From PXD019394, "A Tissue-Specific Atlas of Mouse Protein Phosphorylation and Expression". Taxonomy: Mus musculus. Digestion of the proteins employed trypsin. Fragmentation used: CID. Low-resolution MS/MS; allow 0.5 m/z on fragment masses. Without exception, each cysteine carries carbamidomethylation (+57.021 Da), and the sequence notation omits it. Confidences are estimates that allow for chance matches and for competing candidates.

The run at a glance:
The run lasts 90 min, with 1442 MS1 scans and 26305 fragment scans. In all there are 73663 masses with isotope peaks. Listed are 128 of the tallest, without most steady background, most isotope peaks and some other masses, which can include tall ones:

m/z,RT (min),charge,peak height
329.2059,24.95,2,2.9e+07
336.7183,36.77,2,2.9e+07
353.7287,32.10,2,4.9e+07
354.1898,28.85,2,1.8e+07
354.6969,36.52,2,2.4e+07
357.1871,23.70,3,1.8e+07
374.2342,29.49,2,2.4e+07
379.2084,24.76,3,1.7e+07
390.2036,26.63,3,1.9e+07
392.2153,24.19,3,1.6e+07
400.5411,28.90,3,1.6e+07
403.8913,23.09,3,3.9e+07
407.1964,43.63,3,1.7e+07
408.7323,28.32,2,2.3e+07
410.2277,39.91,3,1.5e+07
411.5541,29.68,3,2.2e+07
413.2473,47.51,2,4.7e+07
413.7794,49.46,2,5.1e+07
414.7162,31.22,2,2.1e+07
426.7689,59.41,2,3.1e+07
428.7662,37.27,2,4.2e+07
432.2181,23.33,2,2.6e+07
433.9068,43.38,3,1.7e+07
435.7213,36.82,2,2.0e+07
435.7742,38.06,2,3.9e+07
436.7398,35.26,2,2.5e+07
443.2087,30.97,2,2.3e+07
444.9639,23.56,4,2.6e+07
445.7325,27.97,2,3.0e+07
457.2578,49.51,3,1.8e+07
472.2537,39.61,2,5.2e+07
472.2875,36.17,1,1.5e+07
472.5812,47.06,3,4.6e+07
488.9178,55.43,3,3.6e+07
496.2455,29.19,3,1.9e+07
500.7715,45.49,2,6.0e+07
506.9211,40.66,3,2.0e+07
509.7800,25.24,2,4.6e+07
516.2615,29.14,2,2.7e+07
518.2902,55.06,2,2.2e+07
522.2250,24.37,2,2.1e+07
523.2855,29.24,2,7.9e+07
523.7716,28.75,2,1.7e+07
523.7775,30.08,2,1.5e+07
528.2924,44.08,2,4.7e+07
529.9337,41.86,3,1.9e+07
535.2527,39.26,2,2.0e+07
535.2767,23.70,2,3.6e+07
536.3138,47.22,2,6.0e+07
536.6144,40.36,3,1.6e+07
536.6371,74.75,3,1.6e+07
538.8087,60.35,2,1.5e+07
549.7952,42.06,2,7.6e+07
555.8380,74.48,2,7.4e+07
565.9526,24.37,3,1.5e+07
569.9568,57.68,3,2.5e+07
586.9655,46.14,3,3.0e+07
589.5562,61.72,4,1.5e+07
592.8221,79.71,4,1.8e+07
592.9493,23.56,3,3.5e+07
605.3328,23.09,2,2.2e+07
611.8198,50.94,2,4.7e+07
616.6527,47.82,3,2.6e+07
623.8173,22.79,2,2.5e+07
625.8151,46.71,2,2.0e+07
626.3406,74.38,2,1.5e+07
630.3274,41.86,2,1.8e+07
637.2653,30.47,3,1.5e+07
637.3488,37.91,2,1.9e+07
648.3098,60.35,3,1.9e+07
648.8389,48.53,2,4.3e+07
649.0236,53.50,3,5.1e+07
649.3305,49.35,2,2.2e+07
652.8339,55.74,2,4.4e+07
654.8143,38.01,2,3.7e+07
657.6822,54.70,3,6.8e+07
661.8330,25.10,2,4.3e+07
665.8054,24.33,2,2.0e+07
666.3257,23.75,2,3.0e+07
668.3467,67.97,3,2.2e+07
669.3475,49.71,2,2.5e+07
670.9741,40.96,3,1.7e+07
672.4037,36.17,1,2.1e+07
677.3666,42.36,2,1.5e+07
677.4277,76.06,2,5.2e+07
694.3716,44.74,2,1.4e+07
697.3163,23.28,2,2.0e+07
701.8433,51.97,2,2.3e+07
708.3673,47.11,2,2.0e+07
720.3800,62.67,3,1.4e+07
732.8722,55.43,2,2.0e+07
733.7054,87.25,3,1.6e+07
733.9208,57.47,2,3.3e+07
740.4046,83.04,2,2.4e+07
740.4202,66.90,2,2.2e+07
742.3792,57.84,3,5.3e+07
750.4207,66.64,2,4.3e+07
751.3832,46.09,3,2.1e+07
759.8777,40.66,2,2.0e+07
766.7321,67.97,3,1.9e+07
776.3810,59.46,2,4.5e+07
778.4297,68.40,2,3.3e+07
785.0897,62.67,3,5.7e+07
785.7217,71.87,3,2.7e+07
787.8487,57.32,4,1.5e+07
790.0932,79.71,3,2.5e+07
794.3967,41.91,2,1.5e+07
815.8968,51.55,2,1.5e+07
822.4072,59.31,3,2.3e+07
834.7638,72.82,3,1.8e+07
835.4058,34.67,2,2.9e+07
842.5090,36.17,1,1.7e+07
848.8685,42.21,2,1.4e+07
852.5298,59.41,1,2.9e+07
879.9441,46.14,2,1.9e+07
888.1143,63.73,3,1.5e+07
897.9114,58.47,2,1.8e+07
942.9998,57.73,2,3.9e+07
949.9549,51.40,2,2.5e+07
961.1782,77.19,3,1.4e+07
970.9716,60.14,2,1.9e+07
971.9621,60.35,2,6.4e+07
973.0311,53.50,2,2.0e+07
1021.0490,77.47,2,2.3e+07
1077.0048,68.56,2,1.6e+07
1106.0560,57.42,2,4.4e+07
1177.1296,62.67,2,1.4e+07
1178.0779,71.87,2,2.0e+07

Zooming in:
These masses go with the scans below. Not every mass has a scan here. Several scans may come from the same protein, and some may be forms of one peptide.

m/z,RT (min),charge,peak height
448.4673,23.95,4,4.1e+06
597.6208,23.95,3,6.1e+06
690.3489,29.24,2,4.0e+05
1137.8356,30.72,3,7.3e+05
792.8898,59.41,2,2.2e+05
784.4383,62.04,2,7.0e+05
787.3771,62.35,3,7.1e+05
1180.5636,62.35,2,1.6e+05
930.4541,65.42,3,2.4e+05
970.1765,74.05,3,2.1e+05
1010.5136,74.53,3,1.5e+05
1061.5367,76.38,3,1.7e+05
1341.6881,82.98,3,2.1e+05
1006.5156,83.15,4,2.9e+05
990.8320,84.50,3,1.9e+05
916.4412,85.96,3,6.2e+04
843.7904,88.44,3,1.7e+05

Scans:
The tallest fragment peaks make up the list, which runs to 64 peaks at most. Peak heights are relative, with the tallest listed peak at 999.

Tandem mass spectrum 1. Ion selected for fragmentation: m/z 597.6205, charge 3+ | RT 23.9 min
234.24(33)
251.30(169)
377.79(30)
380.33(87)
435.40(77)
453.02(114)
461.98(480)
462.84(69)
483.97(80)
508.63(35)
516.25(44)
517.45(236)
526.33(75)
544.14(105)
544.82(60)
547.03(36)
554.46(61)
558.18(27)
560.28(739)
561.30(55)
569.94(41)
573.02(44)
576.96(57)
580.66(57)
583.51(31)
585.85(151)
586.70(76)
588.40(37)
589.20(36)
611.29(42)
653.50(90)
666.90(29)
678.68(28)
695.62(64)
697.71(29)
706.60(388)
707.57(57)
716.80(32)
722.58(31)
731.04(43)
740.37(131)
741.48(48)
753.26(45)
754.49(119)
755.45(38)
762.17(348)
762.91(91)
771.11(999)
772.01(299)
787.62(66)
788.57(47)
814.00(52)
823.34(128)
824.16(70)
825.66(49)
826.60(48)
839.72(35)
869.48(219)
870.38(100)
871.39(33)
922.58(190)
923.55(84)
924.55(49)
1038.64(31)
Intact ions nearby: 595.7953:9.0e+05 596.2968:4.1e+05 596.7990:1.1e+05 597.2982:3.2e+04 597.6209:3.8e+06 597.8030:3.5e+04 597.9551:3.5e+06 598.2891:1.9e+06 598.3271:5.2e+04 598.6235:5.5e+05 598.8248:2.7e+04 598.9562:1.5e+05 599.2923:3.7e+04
Peak labels: y6 740.37, y7 +E 869.48, y7++ 435.40, y8++ +P 483.97, b8 922.58, b8++ 461.98, b14++ 823.34, y5-NH3 560.28, b3-H2O 380.33, b8-H2O++ 453.02, b9-H2O++ 517.45, y5-NH3 13C 561.30, y6 13C 741.48, y7 13C 870.38, b8 13C 923.55
Candidate: AYYKPDSPEYKAACK [98%]
Protein: Protein polybromo-1 (Pbrm1, Q8BSQ9)

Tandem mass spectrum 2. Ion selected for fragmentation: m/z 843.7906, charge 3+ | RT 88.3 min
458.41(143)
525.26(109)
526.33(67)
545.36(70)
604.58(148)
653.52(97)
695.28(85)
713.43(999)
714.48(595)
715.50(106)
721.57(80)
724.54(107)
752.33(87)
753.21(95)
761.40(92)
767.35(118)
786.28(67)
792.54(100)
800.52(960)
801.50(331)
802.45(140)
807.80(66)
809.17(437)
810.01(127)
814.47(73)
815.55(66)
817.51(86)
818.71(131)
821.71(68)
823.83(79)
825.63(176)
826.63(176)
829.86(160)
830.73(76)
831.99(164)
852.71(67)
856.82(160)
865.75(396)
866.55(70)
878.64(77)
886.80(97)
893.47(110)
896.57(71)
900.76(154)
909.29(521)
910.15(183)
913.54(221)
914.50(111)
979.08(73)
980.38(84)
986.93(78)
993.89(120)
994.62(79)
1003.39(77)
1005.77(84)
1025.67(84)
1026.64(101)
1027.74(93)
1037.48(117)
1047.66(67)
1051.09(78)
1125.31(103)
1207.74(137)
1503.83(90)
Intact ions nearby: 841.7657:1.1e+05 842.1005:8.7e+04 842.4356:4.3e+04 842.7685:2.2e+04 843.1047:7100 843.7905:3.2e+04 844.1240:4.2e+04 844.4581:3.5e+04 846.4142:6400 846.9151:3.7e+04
Peak labels: y4 458.41, y5 +S 545.36, y7 +PA 713.43, y8 +S 800.52, y9 +L 913.54, y10 +I 1026.64, y14++ 753.21, y15++ +E 817.51, y19++ 1003.39, b6 653.52, b7 +A 724.54, b8 +T 825.63, b10 +AE 1025.67, b13++ +TVY 695.28, b14 +D 1503.83, b15++ +I 809.17, b16++ +L 865.75, b17++ +S 909.29, b9-H2O 878.64, b12-H2O 1207.74, b12-H2O++ 604.58, y7 13C 714.48, y8 13C 801.50, y9 13C 914.50
Candidate: LVQAIQATAETVYDILSPASPVSR [99%]
Protein: Autophagy-related protein 2 homolog A (Atg2a, Q6P4T0)

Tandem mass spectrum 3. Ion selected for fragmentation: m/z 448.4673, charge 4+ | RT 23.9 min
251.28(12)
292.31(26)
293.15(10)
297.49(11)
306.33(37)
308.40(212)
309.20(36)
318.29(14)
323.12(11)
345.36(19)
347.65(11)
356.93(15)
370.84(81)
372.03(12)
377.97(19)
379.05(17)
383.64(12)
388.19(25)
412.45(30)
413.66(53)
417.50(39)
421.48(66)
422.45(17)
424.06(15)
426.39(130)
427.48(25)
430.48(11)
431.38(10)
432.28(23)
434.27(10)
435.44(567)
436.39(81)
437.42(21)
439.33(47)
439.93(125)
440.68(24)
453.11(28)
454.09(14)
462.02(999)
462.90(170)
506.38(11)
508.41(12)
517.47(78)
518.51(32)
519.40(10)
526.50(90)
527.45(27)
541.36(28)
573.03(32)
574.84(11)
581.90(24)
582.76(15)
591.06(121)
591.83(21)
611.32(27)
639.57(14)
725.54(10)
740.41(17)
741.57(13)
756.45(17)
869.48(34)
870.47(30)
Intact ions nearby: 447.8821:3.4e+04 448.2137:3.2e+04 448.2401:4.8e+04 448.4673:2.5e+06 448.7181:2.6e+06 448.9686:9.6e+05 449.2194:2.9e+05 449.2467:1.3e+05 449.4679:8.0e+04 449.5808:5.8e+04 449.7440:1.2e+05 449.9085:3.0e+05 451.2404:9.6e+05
The same neutral mass as scan 1, in a different charge state and at about the same time. Recurring here: scan 1's b8++, y7 and y7++.
Peak labels: y6++ 370.84, y7 +E 869.48, y7++ 435.44, b8++ 462.02, y4-NH3 432.28, y7-H2O++ 426.39, b9++ or b4 526.50
Candidate: AYYKPDSPEYKAACK [90%]
Protein: Protein polybromo-1 (Pbrm1, Q8BSQ9)

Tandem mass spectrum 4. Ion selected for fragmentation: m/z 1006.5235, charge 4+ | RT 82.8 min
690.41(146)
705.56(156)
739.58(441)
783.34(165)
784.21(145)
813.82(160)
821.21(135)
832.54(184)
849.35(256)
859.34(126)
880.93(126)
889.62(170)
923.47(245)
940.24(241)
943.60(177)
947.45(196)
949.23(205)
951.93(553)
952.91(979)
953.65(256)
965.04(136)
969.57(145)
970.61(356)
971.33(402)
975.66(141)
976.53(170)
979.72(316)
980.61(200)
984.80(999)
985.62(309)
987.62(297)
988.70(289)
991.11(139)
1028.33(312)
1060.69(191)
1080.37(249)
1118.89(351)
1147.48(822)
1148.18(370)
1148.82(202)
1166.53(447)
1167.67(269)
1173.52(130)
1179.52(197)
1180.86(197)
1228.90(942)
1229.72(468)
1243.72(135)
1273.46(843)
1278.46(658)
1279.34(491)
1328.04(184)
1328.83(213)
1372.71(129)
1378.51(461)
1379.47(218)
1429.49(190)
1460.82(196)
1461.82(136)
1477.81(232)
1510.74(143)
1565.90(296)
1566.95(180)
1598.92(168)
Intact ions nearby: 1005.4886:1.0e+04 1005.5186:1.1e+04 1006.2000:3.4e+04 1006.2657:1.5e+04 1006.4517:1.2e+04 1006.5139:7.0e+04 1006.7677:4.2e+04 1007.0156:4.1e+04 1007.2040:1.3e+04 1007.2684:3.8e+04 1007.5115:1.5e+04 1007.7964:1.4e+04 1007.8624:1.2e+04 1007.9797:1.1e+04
Peak labels: y6 690.41, y10 1166.53, y13 +PTI 1477.81, y13++ 739.58, y18++ 979.72, y19++ +P 1028.33, y22++ +SFA 1180.86, y24++ +VP 1278.46, b8 889.62, b14 1565.90, b14++ 783.34, b17++ +PSF 949.23, b18++ +A 984.80, b24++ 1273.46, b26++ +PT 1372.71, b18-H2O++ 975.66, y23++ or b23-H2O++ 1228.90, y10 13C 1167.67, b14 13C 1566.95
Candidate: AAIEDYLLPTHLEVPSFAPPAQLAPTIYPSEEGVTER with an M+1 precursor [75%]; or AAIEDYLLPTHLEVPSFAPPAQ[Deamidated]LAPTIYPSEEGVTER [15%]
A deamidated peptide is hard to tell from a heavier isotope of the unmodified one.
Protein: Autophagy-related protein 2 homolog A (Atg2a, Q6P4T0)

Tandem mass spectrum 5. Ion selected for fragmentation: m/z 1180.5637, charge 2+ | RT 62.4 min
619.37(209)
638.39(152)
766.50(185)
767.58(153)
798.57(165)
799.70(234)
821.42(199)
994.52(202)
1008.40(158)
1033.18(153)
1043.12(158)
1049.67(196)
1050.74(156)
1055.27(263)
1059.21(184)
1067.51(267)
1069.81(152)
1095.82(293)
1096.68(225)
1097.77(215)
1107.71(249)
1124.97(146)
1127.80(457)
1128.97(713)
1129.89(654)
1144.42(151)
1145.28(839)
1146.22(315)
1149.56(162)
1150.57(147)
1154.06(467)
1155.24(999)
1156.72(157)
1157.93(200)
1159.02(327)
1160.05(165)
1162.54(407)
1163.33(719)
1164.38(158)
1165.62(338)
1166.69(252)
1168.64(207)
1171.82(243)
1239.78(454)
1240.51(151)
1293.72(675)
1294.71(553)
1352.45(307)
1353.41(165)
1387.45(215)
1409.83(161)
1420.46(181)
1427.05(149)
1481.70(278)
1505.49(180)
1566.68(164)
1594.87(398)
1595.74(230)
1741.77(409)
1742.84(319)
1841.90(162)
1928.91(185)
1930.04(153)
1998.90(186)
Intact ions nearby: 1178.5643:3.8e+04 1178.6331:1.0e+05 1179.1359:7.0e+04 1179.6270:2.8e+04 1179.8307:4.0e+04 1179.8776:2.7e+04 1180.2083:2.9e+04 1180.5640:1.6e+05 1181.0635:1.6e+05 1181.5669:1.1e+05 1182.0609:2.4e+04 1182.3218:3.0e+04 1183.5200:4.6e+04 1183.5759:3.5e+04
Peak labels: y7 619.37, y8 +F 766.50, y10 +EL 1008.40, y12 +RE 1293.72, y17 1841.90, y18 +S 1928.91, y21++ +FGG 1095.82, b11 1067.51, b13 +RE 1352.45, b14 +E 1481.70, b15 +L 1594.87, b16 +F 1741.77, b19 +GEA 1998.90, b22++ +SAG 1107.71, precursor-H2O++ 1171.82, y12 13C 1294.71, b13 13C 1353.41, b15 13C 1595.74, b16 13C 1742.84, y18 13C 1930.04
Candidate: GLFGGSGQTFDREELFGEASAGK [99%]
Protein: Syntaxin-binding protein 5-like (Stxbp5l, Q5DQR4)

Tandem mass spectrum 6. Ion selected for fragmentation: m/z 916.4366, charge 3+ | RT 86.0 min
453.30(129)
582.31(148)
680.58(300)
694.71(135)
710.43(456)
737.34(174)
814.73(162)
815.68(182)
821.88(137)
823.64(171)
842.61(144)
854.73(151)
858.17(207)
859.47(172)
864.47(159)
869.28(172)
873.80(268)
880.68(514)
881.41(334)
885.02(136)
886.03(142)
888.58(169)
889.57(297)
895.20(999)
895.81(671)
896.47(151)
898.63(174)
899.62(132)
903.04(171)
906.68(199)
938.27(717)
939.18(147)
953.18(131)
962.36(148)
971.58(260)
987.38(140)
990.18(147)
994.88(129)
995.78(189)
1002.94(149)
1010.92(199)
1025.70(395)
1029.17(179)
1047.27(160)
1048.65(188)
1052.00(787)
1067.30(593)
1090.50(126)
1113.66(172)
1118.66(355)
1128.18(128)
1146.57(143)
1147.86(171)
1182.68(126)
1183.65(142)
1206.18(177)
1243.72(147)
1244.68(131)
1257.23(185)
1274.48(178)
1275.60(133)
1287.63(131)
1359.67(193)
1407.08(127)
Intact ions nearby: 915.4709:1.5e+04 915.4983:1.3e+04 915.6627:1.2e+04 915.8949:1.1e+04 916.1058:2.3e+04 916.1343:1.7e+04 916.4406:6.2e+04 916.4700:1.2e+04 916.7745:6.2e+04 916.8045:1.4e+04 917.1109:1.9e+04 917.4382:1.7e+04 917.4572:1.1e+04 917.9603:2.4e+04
Peak labels: y3 +DYR 453.30, y4 +E 582.31, y5 +Q 710.43, y8 +CYL 1146.57, y9 +Q 1274.48, y13++ 864.47, y20++ 1243.72, b10 1118.66, b12 +QL 1359.67, b12++ 680.58, b15++ +LQC 880.68, b19++ 1147.86, y9 13C 1275.60
Candidate: FLGLDEEQSVQLLQCYLQEDYR with an M+1 precursor [75%]
Protein: Nucleoporin NUP188 (Nup188, Q6ZQH8), if the peptide is right

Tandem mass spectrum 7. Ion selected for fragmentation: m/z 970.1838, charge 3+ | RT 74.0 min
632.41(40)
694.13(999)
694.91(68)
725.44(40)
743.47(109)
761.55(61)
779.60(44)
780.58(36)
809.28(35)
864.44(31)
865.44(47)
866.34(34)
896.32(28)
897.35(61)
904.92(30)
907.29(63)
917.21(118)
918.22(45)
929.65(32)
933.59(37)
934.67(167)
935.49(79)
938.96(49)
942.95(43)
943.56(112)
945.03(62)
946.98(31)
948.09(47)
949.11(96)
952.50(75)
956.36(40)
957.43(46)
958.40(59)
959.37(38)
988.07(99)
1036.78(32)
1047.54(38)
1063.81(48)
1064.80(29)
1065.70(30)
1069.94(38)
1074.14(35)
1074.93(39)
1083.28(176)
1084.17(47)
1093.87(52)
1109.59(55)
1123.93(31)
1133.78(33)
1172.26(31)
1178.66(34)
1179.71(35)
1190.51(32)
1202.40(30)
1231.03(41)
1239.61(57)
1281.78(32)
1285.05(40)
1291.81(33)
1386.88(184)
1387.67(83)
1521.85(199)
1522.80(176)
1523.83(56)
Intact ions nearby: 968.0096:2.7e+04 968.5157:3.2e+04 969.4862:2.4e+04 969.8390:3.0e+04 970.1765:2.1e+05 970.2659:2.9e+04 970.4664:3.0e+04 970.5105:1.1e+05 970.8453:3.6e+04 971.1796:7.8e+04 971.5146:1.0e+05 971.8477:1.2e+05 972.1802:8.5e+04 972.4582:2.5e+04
Peak labels: y12 1386.88, y12++ 694.13, y20++ 1083.28, b7 743.47, b11 1065.70, b12 +L 1178.66, b13 +L 1291.81, b15 +TE 1521.85, y5-H2O 632.41, b7-H2O 725.44, b19-H2O++ 949.11, b15 13C 1522.80
Candidate: QVTTPSEPPAGLLTEPPQATELQTVFR with an M+1 precursor [90%]
Protein: Autophagy-related protein 2 homolog A (Atg2a, Q6P4T0)

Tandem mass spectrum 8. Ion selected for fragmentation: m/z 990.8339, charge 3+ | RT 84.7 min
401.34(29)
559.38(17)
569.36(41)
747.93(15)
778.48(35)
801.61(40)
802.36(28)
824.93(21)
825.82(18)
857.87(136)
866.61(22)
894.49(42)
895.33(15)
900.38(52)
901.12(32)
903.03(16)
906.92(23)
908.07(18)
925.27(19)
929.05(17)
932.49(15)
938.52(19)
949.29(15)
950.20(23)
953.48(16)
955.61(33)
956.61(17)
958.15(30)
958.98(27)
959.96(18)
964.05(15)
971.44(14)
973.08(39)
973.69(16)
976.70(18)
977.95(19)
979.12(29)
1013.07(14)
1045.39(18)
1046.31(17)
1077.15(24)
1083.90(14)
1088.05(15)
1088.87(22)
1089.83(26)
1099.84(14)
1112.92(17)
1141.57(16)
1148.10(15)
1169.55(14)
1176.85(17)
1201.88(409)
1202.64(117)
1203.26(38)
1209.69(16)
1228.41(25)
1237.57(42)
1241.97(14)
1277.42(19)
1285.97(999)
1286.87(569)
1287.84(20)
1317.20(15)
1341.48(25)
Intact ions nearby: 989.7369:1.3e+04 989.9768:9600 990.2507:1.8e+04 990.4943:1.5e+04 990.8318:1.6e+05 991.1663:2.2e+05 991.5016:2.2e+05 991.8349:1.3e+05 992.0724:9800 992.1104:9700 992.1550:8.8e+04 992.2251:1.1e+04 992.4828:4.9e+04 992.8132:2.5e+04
Peak labels: y18++ 906.92, y26++ 1285.97, b16++ 802.36, b18++ +GA 866.61
Candidate: SLAQHIPGPGSIEGMKGAAGGVMGELTRAR with a sodium ion in place of a proton (+21.982 Da) (unlocalised) [40%]; or NSAQPAPESGDLPTIEEALQIIHSAEPR [30%]
Another sequence also explains some of the peaks.
Protein: Syntaxin-binding protein 5-like (Stxbp5l, Q5DQR4), if the peptide is right

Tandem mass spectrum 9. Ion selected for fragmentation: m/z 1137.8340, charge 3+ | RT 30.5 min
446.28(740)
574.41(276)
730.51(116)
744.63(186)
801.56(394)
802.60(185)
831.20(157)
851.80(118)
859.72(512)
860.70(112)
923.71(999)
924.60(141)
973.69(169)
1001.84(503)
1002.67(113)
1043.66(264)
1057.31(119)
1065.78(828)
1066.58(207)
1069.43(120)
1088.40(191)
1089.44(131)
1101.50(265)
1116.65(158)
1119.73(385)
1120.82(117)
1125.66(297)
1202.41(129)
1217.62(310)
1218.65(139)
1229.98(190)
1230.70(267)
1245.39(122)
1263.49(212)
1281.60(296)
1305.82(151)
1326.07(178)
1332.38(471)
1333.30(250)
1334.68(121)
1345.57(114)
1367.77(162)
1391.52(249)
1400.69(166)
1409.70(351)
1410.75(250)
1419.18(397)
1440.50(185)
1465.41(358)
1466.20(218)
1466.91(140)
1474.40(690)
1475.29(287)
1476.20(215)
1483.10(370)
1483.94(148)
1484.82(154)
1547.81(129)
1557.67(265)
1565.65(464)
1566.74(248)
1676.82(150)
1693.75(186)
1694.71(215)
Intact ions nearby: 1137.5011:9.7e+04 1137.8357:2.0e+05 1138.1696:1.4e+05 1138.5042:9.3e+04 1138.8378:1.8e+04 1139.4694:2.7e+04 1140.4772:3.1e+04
Peak labels: none made
Candidate: no reliable match

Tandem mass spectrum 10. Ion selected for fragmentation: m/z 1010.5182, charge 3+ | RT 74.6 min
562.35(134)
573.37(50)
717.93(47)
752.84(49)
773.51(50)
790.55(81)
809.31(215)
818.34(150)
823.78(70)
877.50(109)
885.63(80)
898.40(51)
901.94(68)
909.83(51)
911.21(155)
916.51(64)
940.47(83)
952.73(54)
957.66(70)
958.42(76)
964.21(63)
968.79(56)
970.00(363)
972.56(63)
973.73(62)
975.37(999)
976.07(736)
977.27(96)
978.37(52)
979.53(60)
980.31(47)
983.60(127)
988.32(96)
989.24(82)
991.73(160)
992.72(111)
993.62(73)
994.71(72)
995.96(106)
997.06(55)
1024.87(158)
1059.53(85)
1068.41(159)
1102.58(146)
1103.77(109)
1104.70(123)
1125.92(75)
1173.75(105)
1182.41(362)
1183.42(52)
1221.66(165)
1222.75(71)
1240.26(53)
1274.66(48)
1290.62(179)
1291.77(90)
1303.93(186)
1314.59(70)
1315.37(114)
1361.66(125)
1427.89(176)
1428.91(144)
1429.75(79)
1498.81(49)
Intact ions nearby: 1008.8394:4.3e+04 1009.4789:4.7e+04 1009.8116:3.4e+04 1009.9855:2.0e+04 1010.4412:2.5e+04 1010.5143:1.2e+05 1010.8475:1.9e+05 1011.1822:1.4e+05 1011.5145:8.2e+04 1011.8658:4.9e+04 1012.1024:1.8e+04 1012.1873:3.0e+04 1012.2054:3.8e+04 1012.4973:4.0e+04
Peak labels: none made
Candidate: unidentified

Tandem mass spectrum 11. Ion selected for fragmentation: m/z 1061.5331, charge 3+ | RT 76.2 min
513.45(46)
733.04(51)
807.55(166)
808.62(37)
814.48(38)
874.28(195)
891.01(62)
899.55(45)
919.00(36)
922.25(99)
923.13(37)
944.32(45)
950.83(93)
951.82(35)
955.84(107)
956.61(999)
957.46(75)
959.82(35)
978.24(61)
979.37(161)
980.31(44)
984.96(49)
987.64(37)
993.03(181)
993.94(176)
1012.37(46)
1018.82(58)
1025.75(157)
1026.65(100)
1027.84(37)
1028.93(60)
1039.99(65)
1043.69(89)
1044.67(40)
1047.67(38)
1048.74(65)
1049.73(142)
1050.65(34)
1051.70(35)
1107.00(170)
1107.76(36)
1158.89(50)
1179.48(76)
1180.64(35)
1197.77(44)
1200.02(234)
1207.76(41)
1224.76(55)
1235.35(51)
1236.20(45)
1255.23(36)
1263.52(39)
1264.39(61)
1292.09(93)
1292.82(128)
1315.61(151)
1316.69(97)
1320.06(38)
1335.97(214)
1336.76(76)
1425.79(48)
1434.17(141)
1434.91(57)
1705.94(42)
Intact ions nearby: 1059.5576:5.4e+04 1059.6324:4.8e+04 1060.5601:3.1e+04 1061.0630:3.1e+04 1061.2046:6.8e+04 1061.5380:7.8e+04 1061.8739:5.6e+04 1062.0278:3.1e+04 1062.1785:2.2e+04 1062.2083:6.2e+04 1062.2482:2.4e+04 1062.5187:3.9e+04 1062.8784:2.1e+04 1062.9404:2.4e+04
Peak labels: y15++ 814.48, y19++ 993.03, y20++ +L 1049.73, y21++ +N[Deamidated] 1107.00, y22++ +W 1200.02, y24++ +GA 1264.39, y25++ +G 1292.82, y26++ +S 1335.97, y28++ +PV 1434.17, y28+++ 956.61, y28-H2O+++ or y28-NH3+++ 950.83
Candidate: EWPVSGGAWN[Deamidated]LGAQTYPEIIITGHADGTIK [40%]; or EWPVSGGAWNLGAQTYPEIIITGHADGTIK with an M+1 precursor [30%]; or EWPVSGGAWNLGAQ[Deamidated]TYPEIIITGHADGTIK [15%]
Protein: Syntaxin-binding protein 5-like (Stxbp5l, Q5DQR4)

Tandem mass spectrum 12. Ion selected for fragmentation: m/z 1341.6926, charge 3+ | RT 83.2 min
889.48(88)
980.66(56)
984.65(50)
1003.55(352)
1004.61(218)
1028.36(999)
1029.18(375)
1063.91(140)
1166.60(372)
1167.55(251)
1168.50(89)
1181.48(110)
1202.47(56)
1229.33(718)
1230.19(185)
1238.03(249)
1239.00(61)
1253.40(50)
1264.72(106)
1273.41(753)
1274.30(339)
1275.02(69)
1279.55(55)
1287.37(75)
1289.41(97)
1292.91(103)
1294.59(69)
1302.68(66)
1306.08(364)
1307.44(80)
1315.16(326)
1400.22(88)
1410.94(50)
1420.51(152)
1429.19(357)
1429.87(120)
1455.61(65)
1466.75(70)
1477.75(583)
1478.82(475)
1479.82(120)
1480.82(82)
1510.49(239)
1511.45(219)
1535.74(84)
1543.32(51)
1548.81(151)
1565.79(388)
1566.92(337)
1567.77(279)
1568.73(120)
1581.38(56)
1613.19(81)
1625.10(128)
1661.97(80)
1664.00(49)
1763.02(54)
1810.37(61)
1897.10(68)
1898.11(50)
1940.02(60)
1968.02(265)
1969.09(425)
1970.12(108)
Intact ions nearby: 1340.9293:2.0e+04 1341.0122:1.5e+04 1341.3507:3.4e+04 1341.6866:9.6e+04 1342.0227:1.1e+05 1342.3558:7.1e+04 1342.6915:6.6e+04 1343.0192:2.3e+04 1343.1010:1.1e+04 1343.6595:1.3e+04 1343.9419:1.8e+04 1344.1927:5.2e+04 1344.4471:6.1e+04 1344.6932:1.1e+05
Peak labels: y9 1003.55, y10 +Y 1166.60, y13 +PTI 1477.75, y14 +A 1548.81, y15 +L 1661.97, y19++ 1028.36, y20++ +A 1063.91, y26++ 1400.22, y35+++ 1294.59, b8 889.48, b13 1466.75, b14 +V 1565.79, b17 +PSF 1897.10, b18 +A 1968.02, b18++ 984.65, b23++ 1238.03, b24++ +A 1273.41, b27++ +PTI 1429.19, b24-H2O++ 1264.72, b27-H2O++ 1420.51, y22++ or b22++ 1181.48, b23-H2O++ or y23++ 1229.33, y9 13C 1004.61, y10 13C 1167.55, y13 13C 1478.82, b14 13C 1566.92, b17 13C 1898.11
Candidate: AAIEDYLLPTHLEVPSFAPPAQ[Deamidated]LAPTIYPSEEGVTER [50%]; or AAIEDYLLPTHLEVPSFAPPAQLAPTIYPSEEGVTER with an M+1 precursor [40%]
A deamidated peptide is hard to tell from a heavier isotope of the unmodified one.
Protein: Autophagy-related protein 2 homolog A (Atg2a, Q6P4T0)

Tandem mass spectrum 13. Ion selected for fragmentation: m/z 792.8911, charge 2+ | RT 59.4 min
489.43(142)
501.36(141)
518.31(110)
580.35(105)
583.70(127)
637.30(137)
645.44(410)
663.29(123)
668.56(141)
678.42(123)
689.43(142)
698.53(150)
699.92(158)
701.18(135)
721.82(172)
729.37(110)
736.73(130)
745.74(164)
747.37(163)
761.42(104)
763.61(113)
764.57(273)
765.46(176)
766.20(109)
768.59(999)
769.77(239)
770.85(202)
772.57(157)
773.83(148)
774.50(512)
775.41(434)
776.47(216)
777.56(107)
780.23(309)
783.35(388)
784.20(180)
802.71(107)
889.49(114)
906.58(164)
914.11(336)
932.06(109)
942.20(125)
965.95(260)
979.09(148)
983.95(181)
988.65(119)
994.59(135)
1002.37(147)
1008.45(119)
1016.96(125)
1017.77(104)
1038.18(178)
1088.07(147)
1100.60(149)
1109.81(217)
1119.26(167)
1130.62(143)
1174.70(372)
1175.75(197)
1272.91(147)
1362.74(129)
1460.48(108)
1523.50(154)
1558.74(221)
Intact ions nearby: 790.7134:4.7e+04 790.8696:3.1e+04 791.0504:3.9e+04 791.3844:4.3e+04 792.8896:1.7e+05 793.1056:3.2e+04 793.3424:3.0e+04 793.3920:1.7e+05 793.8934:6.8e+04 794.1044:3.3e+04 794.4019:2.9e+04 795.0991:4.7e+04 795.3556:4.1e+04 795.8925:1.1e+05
Peak labels: none made
Candidate: none found

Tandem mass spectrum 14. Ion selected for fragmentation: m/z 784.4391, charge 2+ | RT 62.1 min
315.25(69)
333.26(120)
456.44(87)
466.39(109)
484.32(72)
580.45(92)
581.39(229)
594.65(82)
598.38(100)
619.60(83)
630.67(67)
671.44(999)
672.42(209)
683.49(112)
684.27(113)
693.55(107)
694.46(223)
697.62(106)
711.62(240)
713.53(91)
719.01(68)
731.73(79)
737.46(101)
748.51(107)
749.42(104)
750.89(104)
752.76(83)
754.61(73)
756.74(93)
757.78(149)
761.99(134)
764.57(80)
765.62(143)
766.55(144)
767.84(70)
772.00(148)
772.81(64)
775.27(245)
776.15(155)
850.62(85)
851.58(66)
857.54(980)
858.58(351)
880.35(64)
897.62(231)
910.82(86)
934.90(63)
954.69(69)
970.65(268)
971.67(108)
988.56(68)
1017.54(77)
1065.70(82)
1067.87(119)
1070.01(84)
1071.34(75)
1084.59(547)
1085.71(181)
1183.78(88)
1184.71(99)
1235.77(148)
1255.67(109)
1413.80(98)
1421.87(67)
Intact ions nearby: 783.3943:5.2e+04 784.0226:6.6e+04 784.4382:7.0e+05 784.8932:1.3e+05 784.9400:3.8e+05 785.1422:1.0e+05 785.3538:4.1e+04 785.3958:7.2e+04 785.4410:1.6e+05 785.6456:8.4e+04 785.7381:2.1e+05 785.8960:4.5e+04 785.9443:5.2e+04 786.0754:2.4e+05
Peak labels: y3 +ADK 333.26, y7 671.44, y9 +AD 857.54, y10 +L 970.65, y11 +N 1084.59, y12 +V 1183.78, b5 484.32, b6 +N 598.38, b7 +L 711.62, b9 +AD 897.62, b11 +PA 1065.70, b13 +GL 1235.77, b15 +AD 1421.87, y3-H2O 315.25, y15-H2O++ 719.01, b5-H2O 466.39, b6-H2O 580.45, b6-NH3 581.39, b7-H2O 693.55, b7-NH3 694.46, b8-H2O 764.57, b8-NH3 765.62, a5 456.44, a7 683.49, a8 754.61, y7 13C 672.42, y9 13C 858.58, y10 13C 971.67, y11 13C 1085.71
Candidate: LLSAVNLADPAGLADK [99%]
Protein: Autophagy-related protein 2 homolog A (Atg2a, Q6P4T0)

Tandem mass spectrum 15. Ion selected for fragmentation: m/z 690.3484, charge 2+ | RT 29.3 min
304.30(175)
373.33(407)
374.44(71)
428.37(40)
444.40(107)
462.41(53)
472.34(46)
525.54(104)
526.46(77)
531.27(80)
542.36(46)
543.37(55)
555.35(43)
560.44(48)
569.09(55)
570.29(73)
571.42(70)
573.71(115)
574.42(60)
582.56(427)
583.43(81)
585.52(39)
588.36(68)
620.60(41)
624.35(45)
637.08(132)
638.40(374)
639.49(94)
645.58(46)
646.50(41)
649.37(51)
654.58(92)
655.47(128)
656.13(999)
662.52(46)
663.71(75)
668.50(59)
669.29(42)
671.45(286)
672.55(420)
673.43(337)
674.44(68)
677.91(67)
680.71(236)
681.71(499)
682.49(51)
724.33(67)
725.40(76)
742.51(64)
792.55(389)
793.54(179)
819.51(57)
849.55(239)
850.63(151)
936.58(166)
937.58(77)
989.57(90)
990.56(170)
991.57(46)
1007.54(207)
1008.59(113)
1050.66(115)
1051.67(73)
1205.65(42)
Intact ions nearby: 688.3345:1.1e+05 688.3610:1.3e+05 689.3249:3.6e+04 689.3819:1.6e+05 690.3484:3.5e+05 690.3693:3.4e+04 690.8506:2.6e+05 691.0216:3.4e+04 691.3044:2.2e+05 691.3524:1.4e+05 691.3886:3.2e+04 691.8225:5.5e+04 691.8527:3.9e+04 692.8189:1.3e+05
Peak labels: y3 +PTR 373.33, y6 +PPA 638.40, y8 +PG 792.55, y9 +G 849.55, y11 +NS 1050.66, y12++ +L 582.56, b5 531.27, b6 +G 588.36, b8 +PG 742.51, b11 +PPA 1007.54, b13 +PT 1205.65, b6-H2O 570.29, b7-NH3 668.50, b8-H2O 724.33, b8-NH3 725.40, b11-H2O 989.57, b11-NH3 990.56, a6 560.44, y4 or b4 444.40, y10 or b10 936.58, precursor-H2O++ 681.71, y3 13C 374.44, y6 13C 639.49, y8 13C 793.54, y9 13C 850.63, b11-NH3 13C 991.57, b11 13C 1008.59, y11 13C 1051.67
Candidate: SELNSGPGPPAPTR [99%]
Protein: Autophagy-related protein 2 homolog A (Atg2a, Q6P4T0)

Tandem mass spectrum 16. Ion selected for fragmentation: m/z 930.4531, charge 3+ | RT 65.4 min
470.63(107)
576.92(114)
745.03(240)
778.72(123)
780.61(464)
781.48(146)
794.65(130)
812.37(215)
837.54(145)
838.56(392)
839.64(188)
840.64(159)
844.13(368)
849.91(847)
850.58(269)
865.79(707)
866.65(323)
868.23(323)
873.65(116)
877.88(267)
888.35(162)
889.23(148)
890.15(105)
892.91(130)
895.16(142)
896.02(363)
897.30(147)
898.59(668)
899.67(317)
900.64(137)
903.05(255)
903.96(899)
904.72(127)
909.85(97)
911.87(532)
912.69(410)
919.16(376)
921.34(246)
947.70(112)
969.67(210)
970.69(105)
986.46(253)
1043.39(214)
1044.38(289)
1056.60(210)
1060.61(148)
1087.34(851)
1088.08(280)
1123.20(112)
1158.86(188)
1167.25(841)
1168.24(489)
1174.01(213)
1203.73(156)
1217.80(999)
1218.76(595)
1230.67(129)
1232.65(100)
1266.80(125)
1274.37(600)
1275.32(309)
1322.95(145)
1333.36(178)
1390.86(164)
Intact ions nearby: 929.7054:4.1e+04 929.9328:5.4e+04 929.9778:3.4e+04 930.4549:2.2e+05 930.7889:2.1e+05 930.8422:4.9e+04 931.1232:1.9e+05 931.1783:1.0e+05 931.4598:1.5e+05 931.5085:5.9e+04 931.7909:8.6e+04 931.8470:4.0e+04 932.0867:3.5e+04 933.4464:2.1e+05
Peak labels: y7 838.56, y10++ +GEK 576.92, y13++ +YED 780.61, y15++ +GI 865.79, y17++ +LQ 986.46, y19++ +SD 1087.34, y20++ +C 1167.25, y20+++ 778.72, y21++ +T 1217.80, y21+++ 812.37, y22++ +L 1274.37, y22+++ 849.91, y23+++ +E 892.91, b9 1060.61, b11 +GI 1230.67, b20++ 1123.20, y18++ or b9-NH3 1043.39, y7 13C 839.64
Candidate: LELTCSDLQGIYEDGEKPPVPCLR [90%]
Protein: Autophagy-related protein 2 homolog A (Atg2a, Q6P4T0)

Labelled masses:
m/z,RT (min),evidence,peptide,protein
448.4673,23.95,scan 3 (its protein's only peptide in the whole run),AYYKPDSPEYKAACK,Pbrm1 (rests on one peptide)
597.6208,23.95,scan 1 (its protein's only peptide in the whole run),AYYKPDSPEYKAACK,Pbrm1 (rests on one peptide)
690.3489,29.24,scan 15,SELNSGPGPPAPTR,Atg2a
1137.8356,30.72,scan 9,unassigned,-
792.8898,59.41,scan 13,unassigned,-
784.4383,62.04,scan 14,LLSAVNLADPAGLADK,Atg2a
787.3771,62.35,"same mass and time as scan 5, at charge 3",GLFGGSGQTFDREELFGEASAGK,Stxbp5l
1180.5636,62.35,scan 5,GLFGGSGQTFDREELFGEASAGK,Stxbp5l
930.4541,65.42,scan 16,LELTCSDLQGIYEDGEKPPVPCLR,Atg2a
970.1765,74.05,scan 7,QVTTPSEPPAGLLTEPPQATELQTVFR with an M+1 precursor,Atg2a
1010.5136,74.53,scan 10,unassigned,-
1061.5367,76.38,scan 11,EWPVSGGAWN[Deamidated]LGAQTYPEIIITGHADGTIK (modification uncertain),Stxbp5l
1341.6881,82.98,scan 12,AAIEDYLLPTHLEVPSFAPPAQ[Deamidated]LAPTIYPSEEGVTER (uncertain),Atg2a
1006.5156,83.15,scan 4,AAIEDYLLPTHLEVPSFAPPAQLAPTIYPSEEGVTER with an M+1 precursor (uncertain),Atg2a
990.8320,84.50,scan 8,SLAQHIPGPGSIEGMKGAAGGVMGELTRAR with a sodium ion in place of a proton (+21.982 Da) (unlocalised) (only a guess),"Stxbp5l, if the peptide is right"
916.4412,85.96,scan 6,FLGLDEEQSVQLLQCYLQEDYR with an M+1 precursor (uncertain),"Nup188, if the peptide is right"
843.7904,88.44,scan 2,LVQAIQATAETVYDILSPASPVSR,Atg2a

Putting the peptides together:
- Scans 2, 4, 7, 12, 14, 15 and 16: 6 peptides of Autophagy-related protein 2 homolog A (Atg2a, Q6P4T0). These scans cover residues 300-315, 608-634, 679-716, 977-1013 and 1780-1803 of its 1914 residues.
- Scans 5 and 11: 2 peptides of Syntaxin-binding protein 5-like (Stxbp5l, Q5DQR4). These scans cover residues 444-473 and 1084-1106 of its 1185 residues. Scan 8 may belong here too.